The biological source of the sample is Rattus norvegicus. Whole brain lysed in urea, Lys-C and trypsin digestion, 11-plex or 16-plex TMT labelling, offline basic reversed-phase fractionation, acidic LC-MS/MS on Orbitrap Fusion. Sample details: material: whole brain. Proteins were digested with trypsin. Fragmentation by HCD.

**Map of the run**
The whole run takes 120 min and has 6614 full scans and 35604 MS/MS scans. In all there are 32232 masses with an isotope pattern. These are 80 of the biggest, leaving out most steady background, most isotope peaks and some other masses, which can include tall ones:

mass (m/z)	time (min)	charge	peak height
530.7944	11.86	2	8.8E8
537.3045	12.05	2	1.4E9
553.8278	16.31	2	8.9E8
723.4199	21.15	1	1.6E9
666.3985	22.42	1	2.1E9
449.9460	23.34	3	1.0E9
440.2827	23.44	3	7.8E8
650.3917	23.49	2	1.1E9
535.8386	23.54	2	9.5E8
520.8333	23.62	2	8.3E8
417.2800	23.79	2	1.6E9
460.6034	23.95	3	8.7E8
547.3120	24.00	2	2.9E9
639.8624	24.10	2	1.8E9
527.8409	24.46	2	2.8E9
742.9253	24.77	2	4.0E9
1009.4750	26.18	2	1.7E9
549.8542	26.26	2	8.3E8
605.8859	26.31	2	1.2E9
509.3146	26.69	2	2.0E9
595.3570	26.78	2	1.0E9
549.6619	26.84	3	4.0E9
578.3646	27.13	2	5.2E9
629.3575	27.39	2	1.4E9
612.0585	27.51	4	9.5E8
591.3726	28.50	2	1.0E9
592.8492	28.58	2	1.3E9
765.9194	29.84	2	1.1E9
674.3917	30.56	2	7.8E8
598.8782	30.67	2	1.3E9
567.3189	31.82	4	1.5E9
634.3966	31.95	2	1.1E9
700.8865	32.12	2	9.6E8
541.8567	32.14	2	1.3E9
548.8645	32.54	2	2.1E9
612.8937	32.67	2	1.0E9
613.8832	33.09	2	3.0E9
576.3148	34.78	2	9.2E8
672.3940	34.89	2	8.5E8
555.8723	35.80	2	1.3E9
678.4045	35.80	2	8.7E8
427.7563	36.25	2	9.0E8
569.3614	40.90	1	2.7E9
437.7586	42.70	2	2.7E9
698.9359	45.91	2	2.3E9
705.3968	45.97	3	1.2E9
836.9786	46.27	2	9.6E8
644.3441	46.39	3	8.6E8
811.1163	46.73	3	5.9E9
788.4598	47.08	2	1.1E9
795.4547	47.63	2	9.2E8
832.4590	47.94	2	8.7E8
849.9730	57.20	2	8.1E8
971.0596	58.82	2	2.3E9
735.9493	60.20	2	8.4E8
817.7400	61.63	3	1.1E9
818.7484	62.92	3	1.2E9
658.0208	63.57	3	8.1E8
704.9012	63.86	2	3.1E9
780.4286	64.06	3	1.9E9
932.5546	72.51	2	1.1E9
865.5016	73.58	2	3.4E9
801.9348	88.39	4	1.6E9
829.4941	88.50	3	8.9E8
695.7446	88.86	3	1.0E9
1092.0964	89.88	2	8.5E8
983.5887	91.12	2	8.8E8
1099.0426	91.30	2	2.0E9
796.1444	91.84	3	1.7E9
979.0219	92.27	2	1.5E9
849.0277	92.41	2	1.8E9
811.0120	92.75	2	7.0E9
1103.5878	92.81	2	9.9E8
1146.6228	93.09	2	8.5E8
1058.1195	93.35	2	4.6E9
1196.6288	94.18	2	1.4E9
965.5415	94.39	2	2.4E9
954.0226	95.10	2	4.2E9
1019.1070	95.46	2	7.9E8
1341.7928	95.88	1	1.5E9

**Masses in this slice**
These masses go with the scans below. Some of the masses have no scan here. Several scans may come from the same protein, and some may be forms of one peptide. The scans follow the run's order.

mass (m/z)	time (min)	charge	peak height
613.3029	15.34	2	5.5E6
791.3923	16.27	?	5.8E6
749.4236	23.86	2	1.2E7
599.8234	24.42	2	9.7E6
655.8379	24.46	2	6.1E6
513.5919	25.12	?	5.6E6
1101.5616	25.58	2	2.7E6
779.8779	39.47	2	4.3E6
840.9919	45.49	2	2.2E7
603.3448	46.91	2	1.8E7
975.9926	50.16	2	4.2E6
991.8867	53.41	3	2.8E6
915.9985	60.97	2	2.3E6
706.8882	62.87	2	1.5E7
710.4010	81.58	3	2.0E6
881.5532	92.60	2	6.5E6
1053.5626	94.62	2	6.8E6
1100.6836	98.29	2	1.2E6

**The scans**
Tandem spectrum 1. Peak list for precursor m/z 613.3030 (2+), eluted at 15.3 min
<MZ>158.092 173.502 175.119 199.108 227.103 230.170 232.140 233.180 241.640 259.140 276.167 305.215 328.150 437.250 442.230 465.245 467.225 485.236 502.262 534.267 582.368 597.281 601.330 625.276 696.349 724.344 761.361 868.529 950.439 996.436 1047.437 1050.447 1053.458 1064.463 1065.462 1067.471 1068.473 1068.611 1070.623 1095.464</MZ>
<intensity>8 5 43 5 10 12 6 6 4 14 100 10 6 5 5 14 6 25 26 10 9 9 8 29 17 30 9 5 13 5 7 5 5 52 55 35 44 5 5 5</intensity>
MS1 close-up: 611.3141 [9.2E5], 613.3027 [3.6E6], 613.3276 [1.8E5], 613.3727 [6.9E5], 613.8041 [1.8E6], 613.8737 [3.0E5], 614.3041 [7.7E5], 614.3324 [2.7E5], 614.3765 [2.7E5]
Fragment matches: y1 +R at 175.119, y2 +T at 276.167, y4 +PE at 502.262, y5 +V at 601.330, y6 +C[+57.0215] at 761.361, b1 +[+304.2071]-C[+57.0215] at 465.245, b2 +C[+57.0215] at 625.276, b3 +V at 724.344, b5 +PE at 950.439, y1-NH3 at 158.092, y2-NH3 at 259.140, y4-NH3 at 485.236, a1 at 437.250, a2 at 597.281, a3 at 696.349, int PE-CO at 199.108, int PE at 227.103, int PET at 328.150, tag ion at 305.215
Matches:
1) [+304.2071]-C[+57.0215]C[+57.0215]VPETR 98%
From: Neurolysin, mitochondrial (Nln, P42676)

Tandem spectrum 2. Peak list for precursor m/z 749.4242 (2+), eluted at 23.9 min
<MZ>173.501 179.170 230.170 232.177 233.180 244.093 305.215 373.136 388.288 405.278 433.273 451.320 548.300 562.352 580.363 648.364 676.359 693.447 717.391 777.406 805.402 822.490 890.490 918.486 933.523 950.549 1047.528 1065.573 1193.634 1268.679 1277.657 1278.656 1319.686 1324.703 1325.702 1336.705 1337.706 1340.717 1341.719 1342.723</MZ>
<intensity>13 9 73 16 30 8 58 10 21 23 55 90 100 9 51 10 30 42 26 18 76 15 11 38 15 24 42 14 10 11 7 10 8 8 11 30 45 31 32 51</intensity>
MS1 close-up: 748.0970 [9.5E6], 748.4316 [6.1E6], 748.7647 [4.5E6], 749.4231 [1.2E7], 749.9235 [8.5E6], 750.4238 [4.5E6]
Fragment matches: y1 +K[+304.2071] at 451.320, y2 +E at 580.363, y3 +L at 693.447, y4 +E at 822.490, y5 +Q at 950.549, y6 +D at 1065.573, b1 +[+304.2071]-Q at 433.273, b2 +D at 548.300, b3 +Q at 676.359, b4 +E at 805.402, b5 +L at 918.486, b6 +E at 1047.528, y2-H2O at 562.352, y5-NH3 at 933.523, a1 at 405.278, a3 at 648.364, a4 at 777.406, a5 at 890.490, int DQ at 244.093, int DQE at 373.136, tag ion at 305.215
Matches:
1) [+304.2071]-QDQELEK[+304.2071] 99%
From: ATP-binding cassette sub-family C member 8 (Abcc8, Q09429) (or a close relative)

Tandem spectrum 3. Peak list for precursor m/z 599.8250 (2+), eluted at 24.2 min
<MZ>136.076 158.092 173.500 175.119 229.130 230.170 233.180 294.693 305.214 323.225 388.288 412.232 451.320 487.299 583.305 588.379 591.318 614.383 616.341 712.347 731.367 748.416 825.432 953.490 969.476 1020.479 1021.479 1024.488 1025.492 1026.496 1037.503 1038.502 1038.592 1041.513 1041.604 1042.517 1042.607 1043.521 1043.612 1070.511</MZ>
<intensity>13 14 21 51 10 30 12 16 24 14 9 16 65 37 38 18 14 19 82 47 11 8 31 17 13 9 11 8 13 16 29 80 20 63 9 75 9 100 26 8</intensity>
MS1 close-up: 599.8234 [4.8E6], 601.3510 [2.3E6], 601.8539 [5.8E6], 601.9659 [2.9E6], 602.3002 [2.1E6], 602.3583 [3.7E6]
Fragment matches: y1 +R at 175.119, y4 +LQA at 487.299, y5 +E at 616.341, y6 +D at 731.367, b2 +[+304.2071]-YD at 583.305, b3 +E at 712.347, b4 +L at 825.432, b5 +Q at 953.490, y1-NH3 at 158.092, y2-NH3 at 229.130, imm Y at 136.076, tag ion at 305.214
Matches:
1) [+304.2071]-YDELQAR 99%
From: Golgin A3 (Golga3, D3ZLD5)

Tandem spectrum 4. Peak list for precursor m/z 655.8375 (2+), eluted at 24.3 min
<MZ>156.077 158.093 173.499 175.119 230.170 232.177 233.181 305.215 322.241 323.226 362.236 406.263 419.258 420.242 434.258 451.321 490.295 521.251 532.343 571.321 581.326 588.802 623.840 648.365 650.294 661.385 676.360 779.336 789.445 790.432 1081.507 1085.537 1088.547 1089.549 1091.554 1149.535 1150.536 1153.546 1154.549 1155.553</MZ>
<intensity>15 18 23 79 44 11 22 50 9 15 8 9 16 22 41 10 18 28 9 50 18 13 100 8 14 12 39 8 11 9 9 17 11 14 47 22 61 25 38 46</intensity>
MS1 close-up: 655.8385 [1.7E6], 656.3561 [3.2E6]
Fragment matches: y1 +R at 175.119, y5 at 521.251, y6 +E at 650.294, y7 +E at 779.336, b1 +[+304.2071]-N at 419.258, b2 +L at 532.343, b3 +E at 661.385, b4 +E at 790.432, y1-NH3 at 158.093, tag ion at 305.215
Matches:
1) [+304.2071]-NLEEAGSMR 99%
From: Tensin 1 (Tns1, A0A8I6A656)

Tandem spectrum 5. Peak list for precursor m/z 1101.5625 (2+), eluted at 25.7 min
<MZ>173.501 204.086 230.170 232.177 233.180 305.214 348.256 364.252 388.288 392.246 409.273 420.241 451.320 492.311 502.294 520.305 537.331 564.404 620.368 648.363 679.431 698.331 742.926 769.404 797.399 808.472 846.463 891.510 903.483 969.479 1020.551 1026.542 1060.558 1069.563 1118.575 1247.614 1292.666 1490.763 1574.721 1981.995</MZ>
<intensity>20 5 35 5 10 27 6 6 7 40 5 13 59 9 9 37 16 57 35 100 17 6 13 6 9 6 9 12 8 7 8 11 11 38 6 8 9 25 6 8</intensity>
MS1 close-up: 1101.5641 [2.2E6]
Fragment matches: y1 +K[+304.2071] at 451.320, y2 +L at 564.404, y3 +D at 679.431, y4 +E at 808.472, b1 +[+304.2071]-S at 392.246, b2 +Q at 520.305, b3 +Q at 648.363, b5 +PT at 846.463, b6 +G at 903.483, b8 +SQ at 1118.575, b9 +E at 1247.614, y5-CH4SO at 891.510, y6-CH4SO at 1020.551, y9-CH4SO at 1292.666, y11-CH4SO at 1490.763, b2-H2O at 502.294, b12-CH4SO at 1574.721, a1 at 364.252, a2 at 492.311, a3 at 620.368, prec-CH4SO++ at 1069.563, tag ion at 305.214
Matches:
1) [+304.2071]-SQQPTGSQEM[+15.9949]EDLK[+304.2071] 99%
From: Golgin A3 (Golga3, D3ZLD5)

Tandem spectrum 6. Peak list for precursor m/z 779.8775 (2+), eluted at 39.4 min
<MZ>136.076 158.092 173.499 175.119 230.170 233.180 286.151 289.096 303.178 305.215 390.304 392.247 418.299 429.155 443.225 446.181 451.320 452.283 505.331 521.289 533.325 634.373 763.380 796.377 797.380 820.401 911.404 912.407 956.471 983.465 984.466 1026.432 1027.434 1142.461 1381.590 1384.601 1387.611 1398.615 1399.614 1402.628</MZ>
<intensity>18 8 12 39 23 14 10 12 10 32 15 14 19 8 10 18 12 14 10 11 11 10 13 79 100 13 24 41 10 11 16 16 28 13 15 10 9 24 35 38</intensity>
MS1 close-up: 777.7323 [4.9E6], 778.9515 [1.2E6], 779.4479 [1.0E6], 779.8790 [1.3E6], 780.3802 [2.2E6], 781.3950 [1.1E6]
Fragment matches: y1 +R at 175.119, y2 +Q at 303.178, y6 at 796.377, y7 +D at 911.404, y8 +D at 1026.432, b1 +[+304.2071]-I at 418.299, b2 +D at 533.325, b4 +DD at 763.380, b5 +G at 820.401, b6 +Y at 983.465, y1-NH3 at 158.092, y2-NH3 at 286.151, y3-NH3 at 446.181, a1 at 390.304, a2 at 505.331, imm Y at 136.076, tag ion at 305.215
Matches:
1) [+304.2071]-IDDDGYLC[+57.0215]QR 99%
From: Teneurin-2 (Tenm2, Q9R1K2)

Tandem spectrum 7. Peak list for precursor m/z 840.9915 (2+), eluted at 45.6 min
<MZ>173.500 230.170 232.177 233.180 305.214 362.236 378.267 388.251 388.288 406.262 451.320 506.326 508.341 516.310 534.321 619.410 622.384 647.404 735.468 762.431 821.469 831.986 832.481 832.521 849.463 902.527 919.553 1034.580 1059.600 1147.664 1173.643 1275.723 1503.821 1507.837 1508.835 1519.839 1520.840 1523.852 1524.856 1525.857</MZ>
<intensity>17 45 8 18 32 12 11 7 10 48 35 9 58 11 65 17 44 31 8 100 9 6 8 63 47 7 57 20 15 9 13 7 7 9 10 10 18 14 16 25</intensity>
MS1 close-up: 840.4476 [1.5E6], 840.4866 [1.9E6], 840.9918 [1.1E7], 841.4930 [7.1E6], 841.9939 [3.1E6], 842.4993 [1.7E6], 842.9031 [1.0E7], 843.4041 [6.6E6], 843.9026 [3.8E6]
Fragment matches: y1 +K[+304.2071] at 451.320, y2 +G at 508.341, y3 +N at 622.384, y4 +L at 735.468, y5 +P at 832.521, y6 +S at 919.553, y7 +D at 1034.580, y8 +I at 1147.664, y9 +Q at 1275.723, b1 +[+304.2071]-T at 406.262, b2 +Q at 534.321, b3 +I at 647.404, b4 +D at 762.431, b5 +S at 849.463, b7 +PL at 1059.600, b8 +N at 1173.643, y6-NH3 at 902.527, b2-H2O at 516.310, a1 at 378.267, a2 at 506.326, a3 at 619.410, a5 at 821.469, prec-H2O++ at 831.986, prec-NH3++ at 832.481, tag ion at 305.214
Matches:
1) [+304.2071]-TQIDSPLNGK[+304.2071] 99%
From: Vascular cell adhesion protein 1 (Vcam1, P29534)

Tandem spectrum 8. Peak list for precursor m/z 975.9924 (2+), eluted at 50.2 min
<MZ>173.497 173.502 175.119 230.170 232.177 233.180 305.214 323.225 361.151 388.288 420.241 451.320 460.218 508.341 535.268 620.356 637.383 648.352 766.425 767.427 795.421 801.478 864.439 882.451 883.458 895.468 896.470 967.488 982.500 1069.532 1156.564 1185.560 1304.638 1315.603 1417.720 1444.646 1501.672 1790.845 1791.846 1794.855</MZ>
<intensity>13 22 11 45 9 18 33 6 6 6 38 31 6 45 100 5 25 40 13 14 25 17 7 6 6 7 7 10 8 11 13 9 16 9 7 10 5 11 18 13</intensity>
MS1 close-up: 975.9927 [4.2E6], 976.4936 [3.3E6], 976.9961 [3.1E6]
Fragment matches: y1 +K[+304.2071] at 451.320, y2 +G at 508.341, y3 +E at 637.383, y4 +E at 766.425, y5 +E at 895.468, y6 +S at 982.500, y7 +S at 1069.532, y8 +S at 1156.564, b1 +[+304.2071]-D at 420.241, b2 +D at 535.268, b3 +I at 648.352, b4 +F at 795.421, b5 +S at 882.451, b8 +SSE at 1185.560, b5-H2O at 864.439, a3 at 620.356, a4 at 767.427, prec-NH3++ at 967.488, tag ion at 305.214, b5 isotope at 883.458, y5 isotope at 896.470
Matches:
1) [+304.2071]-DDIFSSSEEEGK[+304.2071] 99%
From: Emerin (Emd, Q63190)

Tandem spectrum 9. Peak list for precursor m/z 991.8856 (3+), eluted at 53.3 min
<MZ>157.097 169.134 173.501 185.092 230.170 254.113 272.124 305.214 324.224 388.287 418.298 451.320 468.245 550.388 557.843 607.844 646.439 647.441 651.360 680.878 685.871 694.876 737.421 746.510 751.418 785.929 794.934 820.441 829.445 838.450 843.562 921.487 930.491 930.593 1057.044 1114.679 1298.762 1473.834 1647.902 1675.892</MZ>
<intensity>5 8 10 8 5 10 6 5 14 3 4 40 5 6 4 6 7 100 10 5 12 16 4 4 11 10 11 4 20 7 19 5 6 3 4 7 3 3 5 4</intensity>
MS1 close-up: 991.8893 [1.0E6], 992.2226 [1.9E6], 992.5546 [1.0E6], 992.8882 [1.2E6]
Fragment matches: y1 +K[+304.2071] at 451.320, y2 +V at 550.388, y3 +P at 647.441, y3++ at 324.224, y4 +V at 746.510, y5 +P at 843.562, y6 +S at 930.593, y8 +PS at 1114.679, y8++ at 557.843, y10 +PS at 1298.762, b9++ at 607.844, b10++ +S at 651.360, b11++ +S at 694.876, b12++ +L at 751.418, b13++ +S at 794.934, b14 +S at 1675.892, b14++ at 838.450, b16++ +PS at 930.491, b11-H2O++ at 685.871, b13-H2O++ at 785.929, b14-H2O++ at 829.445, b16-H2O++ at 921.487, b19-H2O++ at 1057.044, a14 at 1647.902, int SP-CO at 157.097, int SP at 185.092, int SSP-H2O at 254.113, int SSP at 272.124, int PSSPV at 468.245, tag ion at 305.214
Matches:
1) [+304.2071]-GRPALASQESSLSSPSPSSPVPVK[+304.2071] 99%
From: ubiquitinyl hydrolase 1 (Usp31, D3ZU27)

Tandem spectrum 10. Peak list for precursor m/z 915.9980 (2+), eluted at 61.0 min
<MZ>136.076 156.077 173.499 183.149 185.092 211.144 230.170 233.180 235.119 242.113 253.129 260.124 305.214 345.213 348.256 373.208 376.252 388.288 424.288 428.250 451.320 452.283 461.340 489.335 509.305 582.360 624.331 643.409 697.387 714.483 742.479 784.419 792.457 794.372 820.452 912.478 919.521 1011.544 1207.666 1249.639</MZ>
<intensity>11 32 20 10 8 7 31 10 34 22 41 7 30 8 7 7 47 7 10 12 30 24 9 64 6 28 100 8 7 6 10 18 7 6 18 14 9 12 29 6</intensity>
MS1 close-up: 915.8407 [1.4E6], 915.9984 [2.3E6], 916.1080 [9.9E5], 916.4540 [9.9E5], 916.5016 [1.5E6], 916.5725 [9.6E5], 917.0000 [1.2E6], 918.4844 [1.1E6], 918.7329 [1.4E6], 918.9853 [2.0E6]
Fragment matches: y1 +K[+304.2071] at 451.320, y2 +M at 582.360, y3 +D at 697.387, y4 +S at 784.419, y5 +Q at 912.478, y6 +V at 1011.544, y8 +PV at 1207.666, b1 +[+304.2071]-F at 452.283, b2 +G at 509.305, b3 +D at 624.331, b5 +PV at 820.452, b6 +V at 919.521, b9 +QSD at 1249.639, a1 at 424.288, a5 at 792.457, tag ion at 305.214
Matches:
1) [+304.2071]-FGDPVVQSDMK[+304.2071] 99%
From: Heat shock 70 kDa protein 1B (Hspa1b, P0DMW1)

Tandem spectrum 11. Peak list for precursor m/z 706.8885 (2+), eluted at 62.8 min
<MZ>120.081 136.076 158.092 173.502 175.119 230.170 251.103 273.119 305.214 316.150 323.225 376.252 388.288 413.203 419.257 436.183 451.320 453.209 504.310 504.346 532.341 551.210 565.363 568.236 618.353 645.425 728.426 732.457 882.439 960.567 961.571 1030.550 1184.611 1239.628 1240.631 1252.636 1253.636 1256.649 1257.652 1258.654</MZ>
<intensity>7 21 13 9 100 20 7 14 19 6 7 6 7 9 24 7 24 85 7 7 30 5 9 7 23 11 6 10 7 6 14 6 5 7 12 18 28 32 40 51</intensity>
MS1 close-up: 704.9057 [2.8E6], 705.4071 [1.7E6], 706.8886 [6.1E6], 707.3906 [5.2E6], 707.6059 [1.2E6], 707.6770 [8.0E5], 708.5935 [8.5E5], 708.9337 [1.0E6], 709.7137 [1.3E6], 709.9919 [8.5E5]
Fragment matches: y1 +R at 175.119, y3 +YD at 453.209, y4 +D at 568.236, b1 +[+304.2071]-N at 419.257, b2 +L at 532.341, b3 +L at 645.425, b4 +S at 732.457, b6 +ID at 960.567, y1-NH3 at 158.092, y2-NH3 at 273.119, y3-NH3 at 436.183, y4-NH3 at 551.210, a2 at 504.346, int SID at 316.150, imm Y at 136.076, tag ion at 305.214
Matches:
1) [+304.2071]-NLLSIDYDR 99%
From: Teneurin-2 (Tenm2, Q9R1K2)

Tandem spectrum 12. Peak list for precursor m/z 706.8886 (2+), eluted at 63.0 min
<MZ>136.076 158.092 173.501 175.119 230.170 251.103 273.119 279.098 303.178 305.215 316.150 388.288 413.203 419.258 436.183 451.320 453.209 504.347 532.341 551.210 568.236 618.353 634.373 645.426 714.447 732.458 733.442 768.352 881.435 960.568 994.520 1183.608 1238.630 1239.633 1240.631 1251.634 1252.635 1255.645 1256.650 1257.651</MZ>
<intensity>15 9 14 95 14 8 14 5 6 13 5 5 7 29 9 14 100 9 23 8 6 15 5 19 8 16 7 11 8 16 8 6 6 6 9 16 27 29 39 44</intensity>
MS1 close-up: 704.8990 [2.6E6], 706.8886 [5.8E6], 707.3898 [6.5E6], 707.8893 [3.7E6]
Same precursor as scan 11 and at about the same time. Recurring here: that scan's b1, b2, b3, b4, b6, y1, y3 and y4.
Fragment matches: y1 +R at 175.119, y3 +YD at 453.209, y4 +D at 568.236, y6 +SI at 768.352, y7 +L at 881.435, y8 +L at 994.520, b1 +[+304.2071]-N at 419.258, b2 +L at 532.341, b3 +L at 645.426, b4 +S at 732.458, b6 +ID at 960.568, y1-NH3 at 158.092, y2-NH3 at 273.119, y3-NH3 at 436.183, y4-NH3 at 551.210, b4-H2O at 714.447, a2 at 504.347, int DY-CO at 251.103, int DY at 279.098, int SID at 316.150, imm Y at 136.076, tag ion at 305.215
Matches:
1) [+304.2071]-NLLSIDYDR 99%
From: Teneurin-2 (Tenm2, Q9R1K2)

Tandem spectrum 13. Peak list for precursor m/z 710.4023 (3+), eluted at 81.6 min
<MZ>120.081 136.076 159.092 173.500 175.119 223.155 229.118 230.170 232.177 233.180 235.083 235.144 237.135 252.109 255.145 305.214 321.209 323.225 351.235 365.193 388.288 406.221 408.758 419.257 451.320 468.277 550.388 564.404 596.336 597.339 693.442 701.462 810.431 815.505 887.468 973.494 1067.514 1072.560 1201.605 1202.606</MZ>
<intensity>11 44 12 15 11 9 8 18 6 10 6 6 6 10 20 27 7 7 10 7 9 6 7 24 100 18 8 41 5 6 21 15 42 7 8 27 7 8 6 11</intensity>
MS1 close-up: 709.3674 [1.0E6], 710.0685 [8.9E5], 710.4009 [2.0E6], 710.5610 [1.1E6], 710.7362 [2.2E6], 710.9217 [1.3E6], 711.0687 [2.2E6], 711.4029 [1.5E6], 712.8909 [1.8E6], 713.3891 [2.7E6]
Fragment matches: y1 +K[+304.2071] at 451.320, y2 +I at 564.404, y3 +H at 701.462, y3++ at 351.235, y4 +N at 815.505, b1 +[+304.2071]-Y at 468.277, b2 +Q at 596.336, b4 +DV at 810.431, b5 +Y at 973.494, b6 +V at 1072.560, b7 +E at 1201.605, int VE at 229.118, int NH at 252.109, int LNH at 365.193, imm Y at 136.076, tag ion at 305.214
Matches:
1) [+304.2071]-YQDVYVELNHIK[+304.2071] 99%
From: TRIO and F-actin binding protein (Triobp, A0ABK0LC42)

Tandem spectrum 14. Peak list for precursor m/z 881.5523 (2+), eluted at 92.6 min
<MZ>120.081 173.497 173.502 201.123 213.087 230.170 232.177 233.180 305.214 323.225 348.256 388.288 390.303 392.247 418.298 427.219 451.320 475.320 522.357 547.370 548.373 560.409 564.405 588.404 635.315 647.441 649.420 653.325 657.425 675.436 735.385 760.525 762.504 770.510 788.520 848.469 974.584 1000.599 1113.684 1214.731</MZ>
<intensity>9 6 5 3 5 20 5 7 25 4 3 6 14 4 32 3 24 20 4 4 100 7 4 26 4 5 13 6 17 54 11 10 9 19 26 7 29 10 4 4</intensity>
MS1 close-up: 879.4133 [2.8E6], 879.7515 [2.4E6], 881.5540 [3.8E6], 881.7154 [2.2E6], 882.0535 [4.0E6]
Fragment matches: y1 +K[+304.2071] at 451.320, y2 +P at 548.373, y3 +T at 649.420, y4 +L at 762.504, y6 +PD at 974.584, b1 +[+304.2071]-L at 418.298, b2 +G at 475.320, b3 +L at 588.404, b4 +S at 675.436, b5 +I at 788.520, b7 +PD at 1000.599, b8 +L at 1113.684, b9 +T at 1214.731, b4-H2O at 657.425, b5-H2O at 770.510, a1 at 390.303, a3 at 560.409, a4 at 647.441, a5 at 760.525, int LS at 201.123, int PD at 213.087, int PDLT at 427.219, tag ion at 305.214
Matches:
1) [+304.2071]-LGLSIPDLTPK[+304.2071] 99%
From: RGD1563224 protein (Tmem65, A1L1L9)

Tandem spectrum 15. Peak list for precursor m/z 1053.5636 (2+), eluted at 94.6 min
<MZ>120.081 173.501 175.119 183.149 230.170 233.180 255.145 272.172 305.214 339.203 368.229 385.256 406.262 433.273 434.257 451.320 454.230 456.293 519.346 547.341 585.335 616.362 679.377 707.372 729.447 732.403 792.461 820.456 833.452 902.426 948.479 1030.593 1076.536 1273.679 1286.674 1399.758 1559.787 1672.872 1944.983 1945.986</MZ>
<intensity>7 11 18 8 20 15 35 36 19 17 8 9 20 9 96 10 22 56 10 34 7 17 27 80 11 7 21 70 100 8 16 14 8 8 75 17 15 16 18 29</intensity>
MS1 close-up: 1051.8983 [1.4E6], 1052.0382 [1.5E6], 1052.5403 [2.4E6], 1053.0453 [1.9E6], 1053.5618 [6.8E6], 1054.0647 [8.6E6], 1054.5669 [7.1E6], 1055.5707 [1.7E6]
Fragment matches: y1 +R at 175.119, y2 +P at 272.172, y3 +L at 385.256, y4 +A at 456.293, y5 +E at 585.335, y6 +F at 732.403, y7 +T at 833.452, y8 +D at 948.479, y9 +Q at 1076.536, y11 +PL at 1286.674, y12 +L at 1399.758, y13 +C[+57.0215] at 1559.787, y14 +L at 1672.872, b1 +[+304.2071]-E at 434.257, b2 +L at 547.341, b3 +C[+57.0215] at 707.372, b4 +L at 820.456, b6 +PL at 1030.593, b8 +QD at 1273.679, y2-NH3 at 255.145, y3-NH3 at 368.229, a1 at 406.262, a2 at 519.346, a3 at 679.377, a4 at 792.461, int PLQ at 339.203, int PLQD at 454.230, imm F at 120.081, tag ion at 305.214
Matches:
1) [+304.2071]-ELC[+57.0215]LPLQDTFEALPR 99%
From: Consortin, connexin sorting protein (Cnst, A0A8I5ZKG8)

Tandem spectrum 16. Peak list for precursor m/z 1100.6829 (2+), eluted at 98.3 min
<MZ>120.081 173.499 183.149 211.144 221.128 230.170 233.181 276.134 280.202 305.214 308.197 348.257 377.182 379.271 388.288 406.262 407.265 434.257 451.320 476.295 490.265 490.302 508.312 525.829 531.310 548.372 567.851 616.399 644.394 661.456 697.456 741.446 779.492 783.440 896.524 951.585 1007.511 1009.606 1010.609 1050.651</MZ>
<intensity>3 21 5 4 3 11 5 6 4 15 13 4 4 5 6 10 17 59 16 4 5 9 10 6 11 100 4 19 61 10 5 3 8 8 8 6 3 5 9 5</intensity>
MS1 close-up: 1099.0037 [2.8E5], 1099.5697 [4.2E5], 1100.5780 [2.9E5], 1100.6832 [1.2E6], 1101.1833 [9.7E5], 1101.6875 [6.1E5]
Fragment matches: y1 +K[+304.2071] at 451.320, y2 +P at 548.372, y3 +I at 661.456, b1 +[+304.2071]-E at 434.257, b2 +P at 531.310, b3 +L at 644.394, b4 +P at 741.446, b6 +PI at 951.585, b7 +V at 1050.651, a1 at 406.262, a3 at 616.399, int PL-CO at 183.149, int PL at 211.144, int FQ at 276.134, int PLP at 308.197, int TFQ at 377.182, int PPIV at 407.265, int TFQL at 490.265, int PPIVT at 508.312, imm F at 120.081, tag ion at 305.214
Matches:
1) [+304.2071]-EPLPPIVTFQLIPK[+304.2071] 98%
From: Neurogenic locus notch homolog protein 2 (Notch2, Q9QW30)

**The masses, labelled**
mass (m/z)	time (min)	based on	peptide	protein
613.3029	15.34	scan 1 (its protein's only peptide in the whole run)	[+304.2071]-C[+57.0215]C[+57.0215]VPETR	Nln (rests on one peptide)
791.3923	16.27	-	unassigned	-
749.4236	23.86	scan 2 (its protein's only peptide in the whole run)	[+304.2071]-QDQELEK[+304.2071]	Abcc8 (or a close relative) (rests on one peptide)
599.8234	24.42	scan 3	[+304.2071]-YDELQAR	Golga3
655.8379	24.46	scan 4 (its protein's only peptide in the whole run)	[+304.2071]-NLEEAGSMR	Tns1 (rests on one peptide)
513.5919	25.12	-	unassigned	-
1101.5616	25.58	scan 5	[+304.2071]-SQQPTGSQEM[+15.9949]EDLK[+304.2071]	Golga3
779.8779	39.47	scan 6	[+304.2071]-IDDDGYLC[+57.0215]QR	Tenm2
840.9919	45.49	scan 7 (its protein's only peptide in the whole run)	[+304.2071]-TQIDSPLNGK[+304.2071]	Vcam1 (rests on one peptide)
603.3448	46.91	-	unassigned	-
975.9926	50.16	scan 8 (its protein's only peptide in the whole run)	[+304.2071]-DDIFSSSEEEGK[+304.2071]	Emd (rests on one peptide)
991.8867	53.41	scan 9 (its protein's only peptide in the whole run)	[+304.2071]-GRPALASQESSLSSPSPSSPVPVK[+304.2071]	Usp31 (rests on one peptide)
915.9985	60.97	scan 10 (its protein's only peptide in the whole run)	[+304.2071]-FGDPVVQSDMK[+304.2071]	Hspa1b (rests on one peptide)
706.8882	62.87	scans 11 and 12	[+304.2071]-NLLSIDYDR	Tenm2
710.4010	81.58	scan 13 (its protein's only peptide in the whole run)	[+304.2071]-YQDVYVELNHIK[+304.2071]	Triobp (rests on one peptide)
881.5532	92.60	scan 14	[+304.2071]-LGLSIPDLTPK[+304.2071]	Tmem65
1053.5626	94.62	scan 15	[+304.2071]-ELC[+57.0215]LPLQDTFEALPR	Cnst
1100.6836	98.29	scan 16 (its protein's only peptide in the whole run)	[+304.2071]-EPLPPIVTFQLIPK[+304.2071]	Notch2 (rests on one peptide)

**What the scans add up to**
- Scans 3 and 5: 2 peptides of Golgin A3 (Golga3, D3ZLD5). These scans cover residues 743-749 and 1273-1286 of its 1487 residues.
- Scans 6, 11 and 12: 2 peptides of Teneurin-2 (Tenm2, Q9R1K2). These scans cover residues 1845-1853 and 2264-2273 of its 2774 residues.